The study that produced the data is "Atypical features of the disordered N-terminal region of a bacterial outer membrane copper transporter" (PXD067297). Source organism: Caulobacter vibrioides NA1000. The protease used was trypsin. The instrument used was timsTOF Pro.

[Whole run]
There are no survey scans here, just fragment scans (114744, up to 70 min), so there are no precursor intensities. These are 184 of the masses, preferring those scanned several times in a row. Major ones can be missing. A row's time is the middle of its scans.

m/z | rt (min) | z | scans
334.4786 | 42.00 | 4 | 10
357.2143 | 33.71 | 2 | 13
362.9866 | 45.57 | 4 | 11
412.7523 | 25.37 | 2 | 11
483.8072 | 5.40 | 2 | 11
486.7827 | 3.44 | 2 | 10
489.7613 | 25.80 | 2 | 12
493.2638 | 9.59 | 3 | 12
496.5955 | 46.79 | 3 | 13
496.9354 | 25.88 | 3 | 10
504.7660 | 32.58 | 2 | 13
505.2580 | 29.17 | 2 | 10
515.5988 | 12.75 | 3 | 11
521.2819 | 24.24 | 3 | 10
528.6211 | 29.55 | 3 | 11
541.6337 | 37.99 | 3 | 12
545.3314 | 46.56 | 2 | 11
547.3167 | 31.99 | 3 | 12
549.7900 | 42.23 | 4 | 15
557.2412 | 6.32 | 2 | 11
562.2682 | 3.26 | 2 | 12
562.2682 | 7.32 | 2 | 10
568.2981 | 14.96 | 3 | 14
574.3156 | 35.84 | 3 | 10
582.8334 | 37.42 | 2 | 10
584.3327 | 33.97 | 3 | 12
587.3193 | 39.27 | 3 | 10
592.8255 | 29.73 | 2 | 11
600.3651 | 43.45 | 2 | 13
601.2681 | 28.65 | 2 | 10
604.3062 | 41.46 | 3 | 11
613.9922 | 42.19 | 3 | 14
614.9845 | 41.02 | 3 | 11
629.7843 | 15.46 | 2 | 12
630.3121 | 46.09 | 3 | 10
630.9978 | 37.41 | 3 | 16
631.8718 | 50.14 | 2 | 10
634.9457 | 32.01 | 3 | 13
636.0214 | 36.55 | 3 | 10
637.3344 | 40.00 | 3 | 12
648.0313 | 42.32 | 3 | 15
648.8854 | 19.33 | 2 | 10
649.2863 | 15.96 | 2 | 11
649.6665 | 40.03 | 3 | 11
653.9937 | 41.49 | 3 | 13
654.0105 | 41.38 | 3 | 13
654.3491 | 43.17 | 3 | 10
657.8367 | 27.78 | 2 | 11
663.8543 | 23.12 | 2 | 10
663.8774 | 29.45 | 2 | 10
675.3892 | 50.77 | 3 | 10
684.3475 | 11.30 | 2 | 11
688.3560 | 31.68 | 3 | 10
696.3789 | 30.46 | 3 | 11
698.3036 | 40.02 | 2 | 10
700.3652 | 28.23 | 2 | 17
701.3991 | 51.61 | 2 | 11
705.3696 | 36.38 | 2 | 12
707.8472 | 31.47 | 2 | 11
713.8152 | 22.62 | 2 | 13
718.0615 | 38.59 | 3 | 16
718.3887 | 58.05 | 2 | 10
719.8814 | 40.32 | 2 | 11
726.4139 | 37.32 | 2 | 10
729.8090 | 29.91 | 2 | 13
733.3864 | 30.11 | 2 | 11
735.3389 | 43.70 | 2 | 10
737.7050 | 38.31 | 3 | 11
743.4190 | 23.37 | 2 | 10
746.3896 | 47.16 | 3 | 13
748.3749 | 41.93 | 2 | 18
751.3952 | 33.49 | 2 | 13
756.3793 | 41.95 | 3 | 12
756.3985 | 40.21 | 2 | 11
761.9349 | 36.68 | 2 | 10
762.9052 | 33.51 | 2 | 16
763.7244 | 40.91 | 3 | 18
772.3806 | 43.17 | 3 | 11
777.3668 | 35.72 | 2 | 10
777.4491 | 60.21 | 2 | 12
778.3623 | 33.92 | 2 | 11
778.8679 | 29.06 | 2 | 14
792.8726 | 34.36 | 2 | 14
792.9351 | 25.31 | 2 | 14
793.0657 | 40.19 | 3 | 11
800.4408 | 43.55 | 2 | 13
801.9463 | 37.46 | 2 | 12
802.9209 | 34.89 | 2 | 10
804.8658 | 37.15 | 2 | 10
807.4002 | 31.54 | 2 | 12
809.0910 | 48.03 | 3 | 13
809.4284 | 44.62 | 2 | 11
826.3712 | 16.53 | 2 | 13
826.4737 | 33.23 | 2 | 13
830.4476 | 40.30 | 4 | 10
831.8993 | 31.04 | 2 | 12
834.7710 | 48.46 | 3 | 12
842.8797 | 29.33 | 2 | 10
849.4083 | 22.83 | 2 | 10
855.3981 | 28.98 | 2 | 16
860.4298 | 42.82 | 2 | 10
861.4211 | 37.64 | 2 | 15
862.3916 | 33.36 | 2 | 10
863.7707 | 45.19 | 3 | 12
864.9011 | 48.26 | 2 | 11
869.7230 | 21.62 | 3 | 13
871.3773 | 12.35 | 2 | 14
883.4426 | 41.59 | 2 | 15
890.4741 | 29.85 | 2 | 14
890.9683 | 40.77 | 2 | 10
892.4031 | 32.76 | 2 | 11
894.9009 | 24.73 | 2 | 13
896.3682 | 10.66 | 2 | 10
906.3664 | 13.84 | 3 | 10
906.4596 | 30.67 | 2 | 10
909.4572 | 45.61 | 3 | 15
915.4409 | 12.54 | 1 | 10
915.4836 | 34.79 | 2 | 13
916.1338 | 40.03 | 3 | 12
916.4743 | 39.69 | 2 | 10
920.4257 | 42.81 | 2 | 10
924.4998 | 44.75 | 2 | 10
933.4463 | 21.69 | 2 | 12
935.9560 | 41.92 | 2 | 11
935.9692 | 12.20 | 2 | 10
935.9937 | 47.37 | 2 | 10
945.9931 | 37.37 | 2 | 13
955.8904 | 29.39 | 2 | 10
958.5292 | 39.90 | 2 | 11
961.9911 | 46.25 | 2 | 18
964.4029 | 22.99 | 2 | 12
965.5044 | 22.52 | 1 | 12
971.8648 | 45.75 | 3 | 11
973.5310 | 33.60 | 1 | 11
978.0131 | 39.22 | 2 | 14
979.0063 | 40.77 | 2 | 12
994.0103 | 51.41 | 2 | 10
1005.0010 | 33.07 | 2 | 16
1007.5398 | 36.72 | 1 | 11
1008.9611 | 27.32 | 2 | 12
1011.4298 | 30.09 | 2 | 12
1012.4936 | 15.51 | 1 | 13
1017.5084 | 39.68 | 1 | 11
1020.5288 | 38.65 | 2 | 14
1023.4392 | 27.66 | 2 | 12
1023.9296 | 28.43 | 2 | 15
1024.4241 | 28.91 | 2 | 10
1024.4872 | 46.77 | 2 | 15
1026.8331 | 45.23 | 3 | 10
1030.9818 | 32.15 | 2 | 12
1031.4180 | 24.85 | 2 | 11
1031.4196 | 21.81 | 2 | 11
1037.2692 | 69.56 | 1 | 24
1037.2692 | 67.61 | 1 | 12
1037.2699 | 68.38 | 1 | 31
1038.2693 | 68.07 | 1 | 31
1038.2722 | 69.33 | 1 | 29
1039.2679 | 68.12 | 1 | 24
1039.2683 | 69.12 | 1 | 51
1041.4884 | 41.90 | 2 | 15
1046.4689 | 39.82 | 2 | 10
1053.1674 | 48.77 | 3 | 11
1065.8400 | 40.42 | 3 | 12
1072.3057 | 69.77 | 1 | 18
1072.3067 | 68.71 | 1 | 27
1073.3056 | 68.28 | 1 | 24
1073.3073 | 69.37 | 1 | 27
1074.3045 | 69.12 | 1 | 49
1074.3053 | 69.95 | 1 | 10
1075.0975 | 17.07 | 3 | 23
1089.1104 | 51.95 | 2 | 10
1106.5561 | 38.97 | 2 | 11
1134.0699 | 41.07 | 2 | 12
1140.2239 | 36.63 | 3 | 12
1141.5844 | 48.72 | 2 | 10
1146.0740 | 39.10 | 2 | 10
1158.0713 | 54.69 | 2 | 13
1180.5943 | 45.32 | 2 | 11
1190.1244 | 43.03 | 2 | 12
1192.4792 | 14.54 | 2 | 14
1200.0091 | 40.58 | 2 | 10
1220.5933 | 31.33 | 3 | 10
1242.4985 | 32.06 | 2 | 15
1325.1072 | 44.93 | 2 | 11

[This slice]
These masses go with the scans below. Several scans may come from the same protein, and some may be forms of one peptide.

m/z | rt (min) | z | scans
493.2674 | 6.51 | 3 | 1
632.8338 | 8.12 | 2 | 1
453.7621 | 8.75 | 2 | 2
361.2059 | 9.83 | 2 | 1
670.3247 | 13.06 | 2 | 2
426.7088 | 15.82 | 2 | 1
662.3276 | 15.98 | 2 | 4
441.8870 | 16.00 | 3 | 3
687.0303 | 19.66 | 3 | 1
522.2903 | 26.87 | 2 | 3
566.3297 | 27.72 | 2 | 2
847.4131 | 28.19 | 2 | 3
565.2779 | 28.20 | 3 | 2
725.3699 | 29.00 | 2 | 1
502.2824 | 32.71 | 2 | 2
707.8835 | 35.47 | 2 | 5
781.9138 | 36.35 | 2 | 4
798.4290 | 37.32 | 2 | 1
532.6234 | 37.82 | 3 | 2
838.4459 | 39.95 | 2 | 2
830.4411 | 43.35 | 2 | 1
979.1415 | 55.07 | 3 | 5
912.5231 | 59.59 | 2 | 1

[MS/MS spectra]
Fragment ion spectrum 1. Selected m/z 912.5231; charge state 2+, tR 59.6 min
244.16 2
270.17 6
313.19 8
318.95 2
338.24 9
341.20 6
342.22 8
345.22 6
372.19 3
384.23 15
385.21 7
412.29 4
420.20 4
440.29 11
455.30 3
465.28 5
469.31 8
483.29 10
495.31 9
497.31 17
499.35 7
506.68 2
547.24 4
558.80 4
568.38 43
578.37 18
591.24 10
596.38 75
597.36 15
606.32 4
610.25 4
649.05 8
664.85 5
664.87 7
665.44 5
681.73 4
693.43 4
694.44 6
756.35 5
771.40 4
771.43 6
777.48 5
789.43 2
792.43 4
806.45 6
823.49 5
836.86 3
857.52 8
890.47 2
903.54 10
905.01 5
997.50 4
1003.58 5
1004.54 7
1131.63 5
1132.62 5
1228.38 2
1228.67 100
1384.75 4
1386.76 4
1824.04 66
Candidates, best first:
1. IVAGVGVPQLTAIMEAVR: confident, 99%
From: Inosine-5'-monophosphate dehydrogenase (guaB, A0A0H3C768)
Interpreted peaks: 345.22 y3, 789.43 y7, 890.47 y8, 1003.58 y9, 1131.63 y10, 1228.67 y11, 1384.75 y13, 806.45 y16 2+, 440.29 b5, 497.31 b6, 596.38 b7, 693.43 b8, 771.43 y7-H2O, 606.32 y11-NH3 2+, 578.37 b7-H2O, 412.29 a5, 1824.04 precursor, 313.19 internal GVGV

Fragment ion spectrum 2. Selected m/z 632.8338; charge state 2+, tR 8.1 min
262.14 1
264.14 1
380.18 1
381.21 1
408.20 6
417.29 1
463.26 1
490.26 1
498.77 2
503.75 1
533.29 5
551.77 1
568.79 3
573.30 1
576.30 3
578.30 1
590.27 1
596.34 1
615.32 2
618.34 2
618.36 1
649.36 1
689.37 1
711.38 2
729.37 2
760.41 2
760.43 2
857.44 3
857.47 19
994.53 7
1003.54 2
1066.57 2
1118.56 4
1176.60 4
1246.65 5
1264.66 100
Candidates, best first:
1. AQAHPLAAKDDK: confident, 99%
From: Inosine-5'-monophosphate dehydrogenase (guaB, A0A0H3C768)
Interpreted peaks: 262.14 y2, 576.30 y5, 760.43 y7, 857.47 y8, 994.53 y9, 533.29 y10 2+, 408.20 b4, 618.34 b6, 689.37 b7, 760.41 b8, 1003.54 b10, 1118.56 b11, 1176.60 y11-NH3, 1264.66 precursor, 596.34 internal PLAAKD

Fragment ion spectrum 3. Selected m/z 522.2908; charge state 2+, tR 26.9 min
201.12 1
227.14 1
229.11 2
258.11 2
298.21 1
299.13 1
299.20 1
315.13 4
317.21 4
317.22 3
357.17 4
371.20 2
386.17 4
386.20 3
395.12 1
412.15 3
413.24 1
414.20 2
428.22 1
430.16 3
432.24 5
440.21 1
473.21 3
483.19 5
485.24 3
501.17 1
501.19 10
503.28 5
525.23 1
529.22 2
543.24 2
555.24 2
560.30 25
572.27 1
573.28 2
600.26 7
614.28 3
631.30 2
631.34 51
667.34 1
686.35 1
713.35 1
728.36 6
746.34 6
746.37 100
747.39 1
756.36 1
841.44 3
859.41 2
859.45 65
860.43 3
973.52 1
Candidates, best first:
1. ALIDAGADAVK: confident, 99%
From: Inosine-5'-monophosphate dehydrogenase (guaB, A0A0H3C768)
Interpreted peaks: 317.22 y3, 432.24 y4, 503.28 y5, 560.30 y6, 631.34 y7, 746.37 y8, 859.45 y9, 298.21 b3, 413.24 b4, 728.36 y8-H2O, 841.44 y9-H2O, 258.11 internal ADA

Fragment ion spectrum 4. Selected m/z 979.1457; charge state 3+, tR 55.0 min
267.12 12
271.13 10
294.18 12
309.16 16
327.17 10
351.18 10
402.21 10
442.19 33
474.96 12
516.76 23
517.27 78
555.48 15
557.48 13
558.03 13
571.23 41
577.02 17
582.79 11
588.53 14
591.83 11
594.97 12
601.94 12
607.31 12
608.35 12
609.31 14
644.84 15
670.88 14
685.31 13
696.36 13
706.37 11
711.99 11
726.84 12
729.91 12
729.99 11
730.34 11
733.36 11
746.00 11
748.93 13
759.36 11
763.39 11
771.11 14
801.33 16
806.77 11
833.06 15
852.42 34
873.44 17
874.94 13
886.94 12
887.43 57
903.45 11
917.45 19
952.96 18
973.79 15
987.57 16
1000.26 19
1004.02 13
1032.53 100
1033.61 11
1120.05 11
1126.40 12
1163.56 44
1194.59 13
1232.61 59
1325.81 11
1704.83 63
Candidates, best first:
1. EGLTFDDVLLEPAASDVMPTQVTTETR: possible, 60%
From: Inosine-5'-monophosphate dehydrogenase (guaB, A0A0H3C768), if the peptide is right
Interpreted peaks: 607.31 y5, 706.37 y6, 1032.53 y9, 516.76 y9 2+, 1163.56 y10, 852.42 y16 2+, 1194.59 y22 2+, 1232.61 b11, 759.36 y14-H2O 2+, 327.17 internal PTQ, 442.19 internal PAASD

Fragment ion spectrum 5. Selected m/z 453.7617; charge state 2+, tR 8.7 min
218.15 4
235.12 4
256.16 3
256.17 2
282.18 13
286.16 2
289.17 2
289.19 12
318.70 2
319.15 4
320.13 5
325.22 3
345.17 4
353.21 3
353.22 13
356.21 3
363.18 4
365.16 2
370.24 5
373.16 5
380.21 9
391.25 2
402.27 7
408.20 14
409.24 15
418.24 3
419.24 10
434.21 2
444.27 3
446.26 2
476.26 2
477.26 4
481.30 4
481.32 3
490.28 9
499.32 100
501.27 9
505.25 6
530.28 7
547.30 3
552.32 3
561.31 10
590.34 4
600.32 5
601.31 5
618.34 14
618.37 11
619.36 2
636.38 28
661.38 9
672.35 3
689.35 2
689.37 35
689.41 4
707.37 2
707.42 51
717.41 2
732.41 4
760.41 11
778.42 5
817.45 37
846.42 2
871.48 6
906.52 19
Against scan 2, the neutral mass is about 358.14 Da lighter. Recurring here: that scan's b4, b6, b7 and b8. Moved by the same mass: that scan's y5 to 218.15 (y2 here), y8 to 499.32 (y5 here), y9 to 636.38 (y6 here).
Candidates, best first:
1. AQAHPLAAK: confident, 99%
From: Inosine-5'-monophosphate dehydrogenase (guaB, A0A0H3C768)
Interpreted peaks: 218.15 y2, 289.19 y3, 402.27 y4, 499.32 y5, 636.38 y6, 318.70 y6 2+, 707.42 y7, 418.24 y8 2+, 408.20 b4, 505.25 b5, 618.34 b6, 689.37 b7, 760.41 b8, 619.36 y6-NH3, 600.32 b6-H2O, 601.31 b6-NH3, 672.35 b7-NH3, 380.21 a4, 477.26 a5, 590.34 a6, 661.38 a7, 732.41 a8, 282.18 internal PLA, 353.22 internal PLAA, 419.24 internal AHPL, 434.21 internal QAHP

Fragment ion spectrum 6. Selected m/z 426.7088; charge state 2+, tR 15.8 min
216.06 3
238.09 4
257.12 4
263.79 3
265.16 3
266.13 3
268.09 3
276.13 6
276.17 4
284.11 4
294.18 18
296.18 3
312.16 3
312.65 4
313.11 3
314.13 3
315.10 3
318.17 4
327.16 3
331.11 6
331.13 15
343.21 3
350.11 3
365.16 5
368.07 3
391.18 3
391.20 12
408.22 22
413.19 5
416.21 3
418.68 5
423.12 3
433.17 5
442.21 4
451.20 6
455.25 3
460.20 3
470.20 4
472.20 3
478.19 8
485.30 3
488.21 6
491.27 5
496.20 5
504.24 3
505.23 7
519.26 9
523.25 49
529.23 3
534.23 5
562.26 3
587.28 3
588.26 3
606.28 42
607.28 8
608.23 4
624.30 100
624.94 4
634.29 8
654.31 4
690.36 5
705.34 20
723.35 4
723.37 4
Candidates, best first:
1. EVTDNFK: confident, 98%
From: Inosine-5'-monophosphate dehydrogenase (guaB, A0A0H3C768)
Interpreted peaks: 294.18 y2, 408.22 y3, 523.25 y4, 624.30 y5, 312.65 y5 2+, 723.37 y6, 276.17 y2-H2O, 391.20 y3-NH3, 606.28 y5-H2O, 607.28 y5-NH3, 705.34 y6-H2O, 312.16 b3-H2O, 331.13 internal TDN, 478.19 internal TDNF

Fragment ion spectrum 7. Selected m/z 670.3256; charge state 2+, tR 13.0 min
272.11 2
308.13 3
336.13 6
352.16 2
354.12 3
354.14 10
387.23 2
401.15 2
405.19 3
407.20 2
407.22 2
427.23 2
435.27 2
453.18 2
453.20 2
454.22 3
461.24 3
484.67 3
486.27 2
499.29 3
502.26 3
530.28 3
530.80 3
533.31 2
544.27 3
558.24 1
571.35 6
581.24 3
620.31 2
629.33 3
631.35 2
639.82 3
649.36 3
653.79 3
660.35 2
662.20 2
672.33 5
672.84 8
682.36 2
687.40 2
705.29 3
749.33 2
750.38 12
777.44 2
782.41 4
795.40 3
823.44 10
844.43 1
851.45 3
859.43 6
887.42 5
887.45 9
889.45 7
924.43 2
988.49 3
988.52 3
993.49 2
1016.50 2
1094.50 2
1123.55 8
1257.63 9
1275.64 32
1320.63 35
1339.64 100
Candidates, best first:
1. ESHVHDVM[Oxidation]ITR: probable, 90%
From: Inosine-5'-monophosphate dehydrogenase (guaB, A0A0H3C768)
Interpreted peaks: 750.38 y6, 887.45 y7, 354.14 b3, 705.29 b6, 823.44 y7-CH4SO, 336.13 b3-H2O, 1339.64 precursor

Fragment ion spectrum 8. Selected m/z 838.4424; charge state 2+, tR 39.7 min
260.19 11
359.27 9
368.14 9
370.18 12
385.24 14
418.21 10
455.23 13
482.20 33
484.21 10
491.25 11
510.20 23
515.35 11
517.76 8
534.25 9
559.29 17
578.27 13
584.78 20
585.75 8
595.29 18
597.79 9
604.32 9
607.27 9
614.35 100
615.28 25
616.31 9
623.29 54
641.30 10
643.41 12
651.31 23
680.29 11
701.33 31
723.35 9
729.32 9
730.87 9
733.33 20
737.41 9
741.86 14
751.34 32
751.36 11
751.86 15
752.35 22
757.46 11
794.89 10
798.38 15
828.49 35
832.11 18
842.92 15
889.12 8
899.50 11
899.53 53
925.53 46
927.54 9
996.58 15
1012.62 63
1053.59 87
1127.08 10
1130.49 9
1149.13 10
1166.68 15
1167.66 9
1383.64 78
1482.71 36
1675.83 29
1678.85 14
Candidates, best first:
1. AAM[Oxidation]GYLGAPTIPELQK: probable, 90%
From: Inosine-5'-monophosphate dehydrogenase (guaB, A0A0H3C768)
Interpreted peaks: 614.35 y5, 828.49 y7, 925.53 y8, 996.58 y9, 1053.59 y10, 1166.68 y11, 510.20 b5, 623.29 b6, 680.29 b7, 751.34 b8, 559.29 b6-CH4SO, 616.31 b7-CH4SO, 733.33 b8-H2O, 482.20 a5, 723.35 a8
Likely interfering peptide: TNPGDGKETTEVATVLAANQGVVLK (3+, m/z 838.11): 359.27 y3, 643.41 y6, 757.46 y7, 899.53 y9, 1012.62 y10

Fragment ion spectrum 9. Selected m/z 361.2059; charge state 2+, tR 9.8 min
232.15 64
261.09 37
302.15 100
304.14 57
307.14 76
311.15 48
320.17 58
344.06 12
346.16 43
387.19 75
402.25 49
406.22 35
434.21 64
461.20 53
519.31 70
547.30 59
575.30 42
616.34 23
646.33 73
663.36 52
Candidates, best first: not identified

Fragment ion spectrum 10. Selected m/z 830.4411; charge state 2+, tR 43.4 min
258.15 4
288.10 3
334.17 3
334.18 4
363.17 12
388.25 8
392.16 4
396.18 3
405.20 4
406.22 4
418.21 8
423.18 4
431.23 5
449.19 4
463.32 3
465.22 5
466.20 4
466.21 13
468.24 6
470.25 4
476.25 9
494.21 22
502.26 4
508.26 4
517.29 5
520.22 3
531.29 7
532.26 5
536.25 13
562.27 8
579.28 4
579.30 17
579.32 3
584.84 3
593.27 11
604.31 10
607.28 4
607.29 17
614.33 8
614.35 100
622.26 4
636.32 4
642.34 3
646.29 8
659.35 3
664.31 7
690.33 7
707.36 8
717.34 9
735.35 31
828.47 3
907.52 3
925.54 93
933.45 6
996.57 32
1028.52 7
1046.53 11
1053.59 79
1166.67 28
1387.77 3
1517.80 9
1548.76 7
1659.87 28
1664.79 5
Compared with scan 8, the neutral mass is about 16.00 Da lighter. Shared peaks include scan 8's y5, y8, y9, y10 and y11. Shifted by that mass: scan 8's b5 to 494.21, b6 to 607.29, b8 to 735.35.
Candidates, best first:
1. AAMGYLGAPTIPELQK: confident, 99%
From: Inosine-5'-monophosphate dehydrogenase (guaB, A0A0H3C768)
Interpreted peaks: 388.25 y3, 517.29 y4, 614.35 y5, 828.47 y7, 925.54 y8, 996.57 y9, 1053.59 y10, 1166.67 y11, 1517.80 y14, 494.21 b5, 607.29 b6, 664.31 b7, 735.35 b8, 933.45 b10, 1046.53 b11, 258.15 y2-NH3, 907.52 y8-H2O, 646.29 b7-H2O, 717.34 b8-H2O, 1028.52 b11-H2O, 466.21 a5, 579.30 a6, 636.32 a7, 1659.87 precursor, 465.22 internal MGYL, 468.24 internal PELQ

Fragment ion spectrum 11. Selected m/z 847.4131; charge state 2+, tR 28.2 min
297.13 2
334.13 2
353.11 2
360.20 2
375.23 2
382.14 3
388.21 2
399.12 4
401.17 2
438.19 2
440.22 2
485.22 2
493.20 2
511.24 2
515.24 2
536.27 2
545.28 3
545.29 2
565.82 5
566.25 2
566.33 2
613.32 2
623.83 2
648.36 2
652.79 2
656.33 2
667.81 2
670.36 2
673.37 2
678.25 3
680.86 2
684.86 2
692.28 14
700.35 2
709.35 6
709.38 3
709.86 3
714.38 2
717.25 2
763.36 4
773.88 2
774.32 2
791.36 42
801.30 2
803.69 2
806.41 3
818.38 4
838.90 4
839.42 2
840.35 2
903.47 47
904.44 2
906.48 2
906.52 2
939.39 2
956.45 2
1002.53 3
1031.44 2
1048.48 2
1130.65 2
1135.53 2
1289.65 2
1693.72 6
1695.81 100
Candidates, best first:
1. FEGDDKVPASQLMTR: confident, 99%
From: Inosine-5'-monophosphate dehydrogenase (guaB, A0A0H3C768)
Interpreted peaks: 648.36 y5, 806.41 y7, 903.47 y8, 1002.53 y9, 1130.65 y10, 565.82 y10 2+, 680.86 y12 2+, 709.35 y13 2+, 773.88 y14 2+, 692.28 b6, 791.36 b7, 700.35 y13-H2O 2+, 774.32 b7-NH3, 763.36 a7, 838.90 precursor-NH3 2+

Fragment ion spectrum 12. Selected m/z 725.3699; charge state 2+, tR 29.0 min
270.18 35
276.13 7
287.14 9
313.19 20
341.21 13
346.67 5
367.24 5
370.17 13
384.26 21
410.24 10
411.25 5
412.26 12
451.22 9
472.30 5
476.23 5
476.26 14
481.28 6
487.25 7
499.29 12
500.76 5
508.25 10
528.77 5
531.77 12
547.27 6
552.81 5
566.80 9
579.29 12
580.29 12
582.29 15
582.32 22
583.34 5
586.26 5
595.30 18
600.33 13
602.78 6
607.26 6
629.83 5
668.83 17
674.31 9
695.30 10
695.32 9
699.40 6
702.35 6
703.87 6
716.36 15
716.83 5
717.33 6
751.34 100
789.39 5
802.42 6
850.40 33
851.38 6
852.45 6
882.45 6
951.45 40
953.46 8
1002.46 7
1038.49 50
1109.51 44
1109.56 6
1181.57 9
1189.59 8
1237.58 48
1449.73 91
Candidates, best first:
1. LVGAASTVGDAGFER: confident, 99%
From: Inosine-5'-monophosphate dehydrogenase (guaB, A0A0H3C768)
Interpreted peaks: 451.22 y3, 508.25 y4, 579.29 y5, 751.34 y7, 850.40 y8, 951.45 y9, 476.23 y9 2+, 1038.49 y10, 1109.51 y11, 1237.58 y13, 668.83 y14 2+, 270.18 b3, 341.21 b4, 412.26 b5, 499.29 b6, 600.33 b7, 699.40 b8, 287.14 y2-NH3, 481.28 b6-H2O, 582.32 b7-H2O, 384.26 a5, 716.36 precursor-H2O 2+, 1449.73 precursor, 276.13 internal AGF

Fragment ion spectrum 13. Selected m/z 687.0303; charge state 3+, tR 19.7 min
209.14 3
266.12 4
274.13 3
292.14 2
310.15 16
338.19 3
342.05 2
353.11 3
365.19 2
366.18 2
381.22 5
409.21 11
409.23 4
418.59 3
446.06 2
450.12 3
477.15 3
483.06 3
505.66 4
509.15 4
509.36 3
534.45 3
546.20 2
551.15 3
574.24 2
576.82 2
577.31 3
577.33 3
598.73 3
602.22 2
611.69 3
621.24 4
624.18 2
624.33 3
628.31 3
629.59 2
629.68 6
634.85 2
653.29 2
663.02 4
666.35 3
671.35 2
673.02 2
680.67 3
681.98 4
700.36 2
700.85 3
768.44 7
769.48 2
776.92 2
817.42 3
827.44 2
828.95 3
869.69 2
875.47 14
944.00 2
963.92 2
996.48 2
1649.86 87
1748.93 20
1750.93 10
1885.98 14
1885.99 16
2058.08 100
Candidates, best first: no reliable match
Seems to contain ions of: ATHVPVGEDQKQHLELTR (3+, m/z 686.70): 310.15 b3, 768.44 y6, 1649.86 y14, 1748.93 y15, 1885.99 y16

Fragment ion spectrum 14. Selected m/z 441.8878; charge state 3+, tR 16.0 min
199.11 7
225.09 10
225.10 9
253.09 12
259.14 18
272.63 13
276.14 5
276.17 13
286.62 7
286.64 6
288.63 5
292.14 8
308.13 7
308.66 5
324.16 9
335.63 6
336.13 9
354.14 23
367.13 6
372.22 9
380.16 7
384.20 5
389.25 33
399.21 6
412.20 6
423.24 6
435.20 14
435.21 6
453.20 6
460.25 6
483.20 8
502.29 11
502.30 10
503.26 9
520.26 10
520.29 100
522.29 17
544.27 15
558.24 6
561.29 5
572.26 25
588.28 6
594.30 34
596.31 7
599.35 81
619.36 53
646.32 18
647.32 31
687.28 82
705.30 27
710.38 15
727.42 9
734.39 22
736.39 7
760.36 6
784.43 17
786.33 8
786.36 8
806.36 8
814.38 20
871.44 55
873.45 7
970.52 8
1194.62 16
Compared with scan 7, this peptide measures about 16.00 Da lighter. Recurring here: that scan's b3 and b6. Shifted by that mass: scan 7's y6 to 734.39, y7 to 871.44.
Candidates, best first:
1. ESHVHDVMITR: confident, 99%
From: Inosine-5'-monophosphate dehydrogenase (guaB, A0A0H3C768)
Interpreted peaks: 276.17 y2, 389.25 y3, 520.29 y4, 619.36 y5, 734.39 y6, 871.44 y7, 970.52 y8, 1194.62 y10, 354.14 b3, 453.20 b4, 705.30 b6, 259.14 y2-NH3, 372.22 y3-NH3, 502.29 y4-H2O, 503.26 y4-NH3, 336.13 b3-H2O, 435.20 b4-H2O, 572.26 b5-H2O, 286.64 b5-H2O 2+, 687.28 b6-H2O, 786.36 b7-H2O, 225.10 internal SH, 324.16 internal SHV, 483.20 internal HDVM

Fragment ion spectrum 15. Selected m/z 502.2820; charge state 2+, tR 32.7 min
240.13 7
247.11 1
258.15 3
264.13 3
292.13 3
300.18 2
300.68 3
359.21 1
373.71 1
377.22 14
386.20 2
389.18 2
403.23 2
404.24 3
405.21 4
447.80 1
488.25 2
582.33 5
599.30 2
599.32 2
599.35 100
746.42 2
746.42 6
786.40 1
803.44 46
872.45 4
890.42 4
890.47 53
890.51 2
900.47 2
Candidates, best first:
1. ISGFPVVER: confident, 99%
From: Inosine-5'-monophosphate dehydrogenase (guaB, A0A0H3C768)
Interpreted peaks: 403.23 y3, 599.35 y5, 300.18 y5 2+, 746.42 y6, 373.71 y6 2+, 803.44 y7, 890.47 y8, 258.15 b3, 405.21 b4, 582.33 y5-NH3, 240.13 b3-H2O, 377.22 a4, 292.13 internal SGF, 389.18 internal SGFP

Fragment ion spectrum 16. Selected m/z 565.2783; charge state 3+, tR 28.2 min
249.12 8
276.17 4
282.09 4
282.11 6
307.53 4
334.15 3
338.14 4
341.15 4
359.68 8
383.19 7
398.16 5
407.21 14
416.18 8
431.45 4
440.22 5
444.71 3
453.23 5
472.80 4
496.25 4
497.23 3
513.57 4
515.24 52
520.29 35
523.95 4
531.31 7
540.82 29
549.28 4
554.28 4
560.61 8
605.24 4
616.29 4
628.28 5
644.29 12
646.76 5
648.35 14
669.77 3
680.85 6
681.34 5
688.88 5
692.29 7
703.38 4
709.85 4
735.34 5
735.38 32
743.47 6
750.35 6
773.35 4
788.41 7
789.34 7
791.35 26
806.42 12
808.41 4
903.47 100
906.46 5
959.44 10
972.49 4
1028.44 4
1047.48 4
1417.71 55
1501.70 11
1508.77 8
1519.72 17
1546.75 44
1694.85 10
Same neutral mass as scan 11, at another charge and at about the same time. Shared peaks include scan 11's b6, b7, y5, y7, y8 and y12 2+.
Candidates, best first:
1. FEGDDKVPASQLMTR: confident, 99%
From: Inosine-5'-monophosphate dehydrogenase (guaB, A0A0H3C768)
Interpreted peaks: 407.21 y3, 520.29 y4, 648.35 y5, 735.38 y6, 806.42 y7, 903.47 y8, 680.85 y12 2+, 1417.71 y13, 1546.75 y14, 692.29 b6, 791.35 b7, 444.71 b8 2+, 959.44 b9, 1519.72 b14, 359.68 y6-NH3 2+, 788.41 y7-H2O, 773.35 b7-H2O, 1501.70 b14-H2O, 249.12 a2

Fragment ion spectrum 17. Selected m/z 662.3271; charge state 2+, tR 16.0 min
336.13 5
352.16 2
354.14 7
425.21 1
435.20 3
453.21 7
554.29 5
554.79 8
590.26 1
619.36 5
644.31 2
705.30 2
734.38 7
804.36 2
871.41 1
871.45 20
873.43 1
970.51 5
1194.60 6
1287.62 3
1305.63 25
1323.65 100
The same neutral mass as scan 14, in a different charge state and at about the same time. Shared peaks include that scan's b3, b4, b6, y5, y6, y7, y8 and y10.
Candidates, best first:
1. ESHVHDVMITR: confident, 99%
From: Inosine-5'-monophosphate dehydrogenase (guaB, A0A0H3C768)
Interpreted peaks: 619.36 y5, 734.38 y6, 871.45 y7, 970.51 y8, 554.29 y9 2+, 1194.60 y10, 354.14 b3, 453.21 b4, 590.26 b5, 705.30 b6, 804.36 b7, 336.13 b3-H2O, 435.20 b4-H2O, 425.21 a4, 1323.65 precursor, 352.16 internal VHD

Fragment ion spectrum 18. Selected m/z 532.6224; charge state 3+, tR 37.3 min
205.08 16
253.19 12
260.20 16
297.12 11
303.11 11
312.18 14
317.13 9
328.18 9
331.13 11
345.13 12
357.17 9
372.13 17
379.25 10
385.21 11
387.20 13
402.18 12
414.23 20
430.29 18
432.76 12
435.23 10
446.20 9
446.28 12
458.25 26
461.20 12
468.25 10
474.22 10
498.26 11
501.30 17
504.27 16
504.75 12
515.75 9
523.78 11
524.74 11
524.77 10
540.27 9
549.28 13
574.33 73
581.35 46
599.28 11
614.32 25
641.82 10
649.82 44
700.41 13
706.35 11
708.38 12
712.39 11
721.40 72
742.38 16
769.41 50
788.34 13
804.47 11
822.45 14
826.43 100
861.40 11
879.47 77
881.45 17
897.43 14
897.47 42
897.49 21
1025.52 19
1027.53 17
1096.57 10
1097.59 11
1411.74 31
Candidates, best first:
1. LAIAMAQAGGMGVLHR: confident, 99%
From: Inosine-5'-monophosphate dehydrogenase (guaB, A0A0H3C768)
Interpreted peaks: 312.18 y2, 581.35 y5, 712.39 y6, 769.41 y7, 385.21 y7 2+, 826.43 y8, 897.47 y9, 1025.52 y10, 1096.57 y11, 614.32 y12 2+, 649.82 y13 2+, 1411.74 y14, 504.75 y10-NH3 2+, 540.27 y11-NH3 2+, 303.11 internal GGMG, 402.18 internal AMAQ
Likely interfering peptide: GEGTFGAWIK (2+, m/z 533.27): 260.20 y2, 446.28 y3, 574.33 y5, 721.40 y6, 822.45 y7, 879.47 y8

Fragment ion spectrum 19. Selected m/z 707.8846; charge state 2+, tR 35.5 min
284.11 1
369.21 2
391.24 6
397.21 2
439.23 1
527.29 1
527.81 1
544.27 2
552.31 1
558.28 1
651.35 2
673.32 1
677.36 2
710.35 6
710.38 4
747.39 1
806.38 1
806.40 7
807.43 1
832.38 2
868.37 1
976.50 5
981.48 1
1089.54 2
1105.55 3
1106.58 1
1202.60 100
Candidates, best first:
1. LVPEGIEGQTPFK: confident, 99%
From: Inosine-5'-monophosphate dehydrogenase (guaB, A0A0H3C768)
Interpreted peaks: 391.24 y3, 677.36 y6, 806.40 y7, 976.50 y9, 1105.55 y10, 1202.60 y11, 651.35 y12 2+, 544.27 y10-H2O 2+, 397.21 internal PEGI

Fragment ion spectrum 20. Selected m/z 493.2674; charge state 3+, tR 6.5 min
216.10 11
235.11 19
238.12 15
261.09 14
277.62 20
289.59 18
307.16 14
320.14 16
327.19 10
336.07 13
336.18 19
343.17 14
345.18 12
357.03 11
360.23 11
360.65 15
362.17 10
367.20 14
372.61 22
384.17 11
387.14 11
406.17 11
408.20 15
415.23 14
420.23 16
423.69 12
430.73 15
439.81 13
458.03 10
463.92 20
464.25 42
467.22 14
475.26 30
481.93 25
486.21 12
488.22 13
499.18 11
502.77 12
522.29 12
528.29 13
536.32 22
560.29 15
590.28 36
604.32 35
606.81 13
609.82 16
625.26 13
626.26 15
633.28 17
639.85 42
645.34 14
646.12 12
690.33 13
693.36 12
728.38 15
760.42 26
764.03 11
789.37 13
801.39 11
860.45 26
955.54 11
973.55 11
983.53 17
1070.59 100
Relative to scan 2, the neutral mass is about 213.13 Da heavier. Shared peaks include scan 2's b4 and b8. Moved by the same mass, divided by the ion's charge: that scan's y2 to 475.26 (y4 here), y7 to 973.55 (y9 here), y8 to 1070.59 (y10 here), y10 2+ to 639.85 (y12 2+ here).
Candidates, best first:
1. AQAHPLAAKDDKGR: confident, 99%
From: Inosine-5'-monophosphate dehydrogenase (guaB, A0A0H3C768)
Interpreted peaks: 360.23 y3, 475.26 y4, 590.28 y5, 860.45 y8, 430.73 y8 2+, 973.55 y9, 1070.59 y10, 604.32 y11 2+, 639.85 y12 2+, 408.20 b4, 760.42 b8, 955.54 y9-H2O, 488.22 b5-NH3, 336.18 b7-H2O 2+

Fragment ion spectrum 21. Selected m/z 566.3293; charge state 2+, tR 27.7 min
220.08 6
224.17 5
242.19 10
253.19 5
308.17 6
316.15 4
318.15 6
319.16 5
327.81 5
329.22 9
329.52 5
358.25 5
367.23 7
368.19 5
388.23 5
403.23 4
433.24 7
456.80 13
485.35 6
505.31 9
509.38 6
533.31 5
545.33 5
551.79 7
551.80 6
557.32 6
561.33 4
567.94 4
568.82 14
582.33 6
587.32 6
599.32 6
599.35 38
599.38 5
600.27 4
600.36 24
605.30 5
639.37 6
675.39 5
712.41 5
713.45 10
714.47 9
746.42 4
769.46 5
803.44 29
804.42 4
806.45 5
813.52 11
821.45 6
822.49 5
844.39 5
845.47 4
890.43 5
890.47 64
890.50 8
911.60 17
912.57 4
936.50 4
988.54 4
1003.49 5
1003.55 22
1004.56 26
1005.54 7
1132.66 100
Compared with scan 15, this peptide measures about 128.09 Da heavier. The peaks in common include scan 15's y3, y5, y6, y7 and y8. Moved by the same mass: scan 15's b4 to 533.31 (b5 here).
Candidates, best first:
1. KISGFPVVER: confident, 99%
From: Inosine-5'-monophosphate dehydrogenase (guaB, A0A0H3C768)
Interpreted peaks: 403.23 y3, 599.35 y5, 746.42 y6, 803.44 y7, 890.47 y8, 1003.55 y9, 242.19 b2, 329.22 b3, 533.31 b5, 582.33 y5-NH3, 712.41 b7-NH3, 557.32 precursor-H2O 2+, 1004.56 y9 isotope
Likely interfering peptide: SMVVLDKPIK (2+, m/z 565.33): 318.15 b3, 485.35 y4, 713.45 y6, 911.60 y8

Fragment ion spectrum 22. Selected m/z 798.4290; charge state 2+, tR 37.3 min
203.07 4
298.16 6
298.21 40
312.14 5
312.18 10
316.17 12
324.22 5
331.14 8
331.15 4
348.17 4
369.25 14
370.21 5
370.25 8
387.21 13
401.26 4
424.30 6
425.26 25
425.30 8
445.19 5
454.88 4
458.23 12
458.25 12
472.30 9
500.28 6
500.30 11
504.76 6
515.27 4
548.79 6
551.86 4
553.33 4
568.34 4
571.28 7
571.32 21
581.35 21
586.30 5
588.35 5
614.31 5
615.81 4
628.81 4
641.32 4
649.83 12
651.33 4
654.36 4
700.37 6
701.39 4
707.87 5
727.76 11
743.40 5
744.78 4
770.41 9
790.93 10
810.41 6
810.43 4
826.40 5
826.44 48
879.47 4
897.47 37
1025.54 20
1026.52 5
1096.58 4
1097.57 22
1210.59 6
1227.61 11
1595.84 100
Same neutral mass as scan 18, in a different charge state and at about the same time. Recurring here: that scan's y2, y5, y8, y9, y10, y11, y12 2+ and y13 2+.
Candidates, best first:
1. LAIAMAQAGGMGVLHR: confident, 99%
From: Inosine-5'-monophosphate dehydrogenase (guaB, A0A0H3C768)
Interpreted peaks: 312.18 y2, 425.26 y3, 581.35 y5, 826.44 y8, 897.47 y9, 1025.54 y10, 1096.58 y11, 548.79 y11 2+, 1227.61 y12, 614.31 y12 2+, 649.83 y13 2+, 298.21 b3, 369.25 b4, 500.30 b5, 571.32 b6, 770.41 b8, 504.76 y10-NH3 2+, 1210.59 y12-NH3, 641.32 y13-NH3 2+, 553.33 b6-H2O, 810.41 b9-NH3, 472.30 a5, 1595.84 precursor, 331.14 internal MAQ, 387.21 internal AIAM

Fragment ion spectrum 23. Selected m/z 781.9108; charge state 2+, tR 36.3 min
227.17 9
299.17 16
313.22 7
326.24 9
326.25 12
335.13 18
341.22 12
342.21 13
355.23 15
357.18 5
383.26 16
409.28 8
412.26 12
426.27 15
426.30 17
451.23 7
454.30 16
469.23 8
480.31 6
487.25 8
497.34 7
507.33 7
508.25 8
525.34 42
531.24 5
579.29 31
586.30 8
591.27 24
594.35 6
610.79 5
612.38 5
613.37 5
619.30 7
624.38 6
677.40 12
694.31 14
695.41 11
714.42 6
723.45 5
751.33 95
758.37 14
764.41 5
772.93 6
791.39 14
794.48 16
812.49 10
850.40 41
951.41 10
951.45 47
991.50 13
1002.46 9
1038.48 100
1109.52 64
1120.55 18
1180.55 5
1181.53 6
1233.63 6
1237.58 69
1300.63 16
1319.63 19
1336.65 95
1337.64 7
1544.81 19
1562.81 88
Against scan 12, the neutral mass is about 113.08 Da heavier. The peaks in common include scan 12's y4, y5, y7, y8, y9, y10, y11 and y13. Shifted by that mass: scan 12's b3 to 383.26 (b4 here), b4 to 454.30 (b5 here), b5 to 525.34 (b6 here), b8 to 812.49 (b9 here).
Candidates, best first:
1. LLVGAASTVGDAGFER: confident, 99%
From: Inosine-5'-monophosphate dehydrogenase (guaB, A0A0H3C768)
Interpreted peaks: 451.23 y3, 508.25 y4, 579.29 y5, 694.31 y6, 751.33 y7, 850.40 y8, 951.45 y9, 1038.48 y10, 1109.52 y11, 1180.55 y12, 1237.58 y13, 619.30 y13 2+, 1336.65 y14, 227.17 b2, 326.24 b3, 383.26 b4, 454.30 b5, 525.34 b6, 812.49 b9, 1319.63 y14-NH3, 507.33 b6-H2O, 594.35 b7-H2O, 695.41 b8-H2O, 794.48 b9-H2O, 426.30 a5, 1562.81 precursor, 299.17 internal VGAA, 341.22 internal LVGA

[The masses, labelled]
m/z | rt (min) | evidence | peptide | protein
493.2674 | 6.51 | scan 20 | AQAHPLAAKDDKGR | guaB
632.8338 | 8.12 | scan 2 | AQAHPLAAKDDK | guaB
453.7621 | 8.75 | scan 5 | AQAHPLAAK | guaB
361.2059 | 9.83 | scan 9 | unassigned | -
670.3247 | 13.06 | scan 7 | ESHVHDVM[Oxidation]ITR | guaB
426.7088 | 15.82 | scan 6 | EVTDNFK | guaB
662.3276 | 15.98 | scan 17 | ESHVHDVMITR | guaB
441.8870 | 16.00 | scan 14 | ESHVHDVMITR | guaB
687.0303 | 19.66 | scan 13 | unassigned | -
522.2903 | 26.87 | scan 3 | ALIDAGADAVK | guaB
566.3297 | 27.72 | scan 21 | KISGFPVVER | guaB
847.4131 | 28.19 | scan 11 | FEGDDKVPASQLMTR | guaB
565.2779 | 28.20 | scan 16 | FEGDDKVPASQLMTR | guaB
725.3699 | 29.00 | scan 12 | LVGAASTVGDAGFER | guaB
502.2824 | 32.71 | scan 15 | ISGFPVVER | guaB
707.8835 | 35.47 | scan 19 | LVPEGIEGQTPFK | guaB
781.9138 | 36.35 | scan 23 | LLVGAASTVGDAGFER | guaB
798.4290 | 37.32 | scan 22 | LAIAMAQAGGMGVLHR | guaB
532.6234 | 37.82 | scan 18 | LAIAMAQAGGMGVLHR | guaB
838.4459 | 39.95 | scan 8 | AAM[Oxidation]GYLGAPTIPELQK | guaB
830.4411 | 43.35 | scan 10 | AAMGYLGAPTIPELQK | guaB
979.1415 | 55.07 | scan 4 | EGLTFDDVLLEPAASDVMPTQVTTETR (uncertain) | guaB, if the peptide is right
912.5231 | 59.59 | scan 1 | IVAGVGVPQLTAIMEAVR | guaB

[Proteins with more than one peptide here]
- Scans 1, 2, 3, 5, 6, 7, 8, 10, 11, 12, 14, 15, 16, 17, 18, 19, 20, 21, 22 and 23: 15 peptides of Inosine-5'-monophosphate dehydrogenase (guaB, A0A0H3C768). These scans cover residues 55-70, 115-124, 140-154, 202-231, 284-294, 307-324, 404-423, 439-454 and 468-478 of its 487 residues. Scan 4 may belong here too.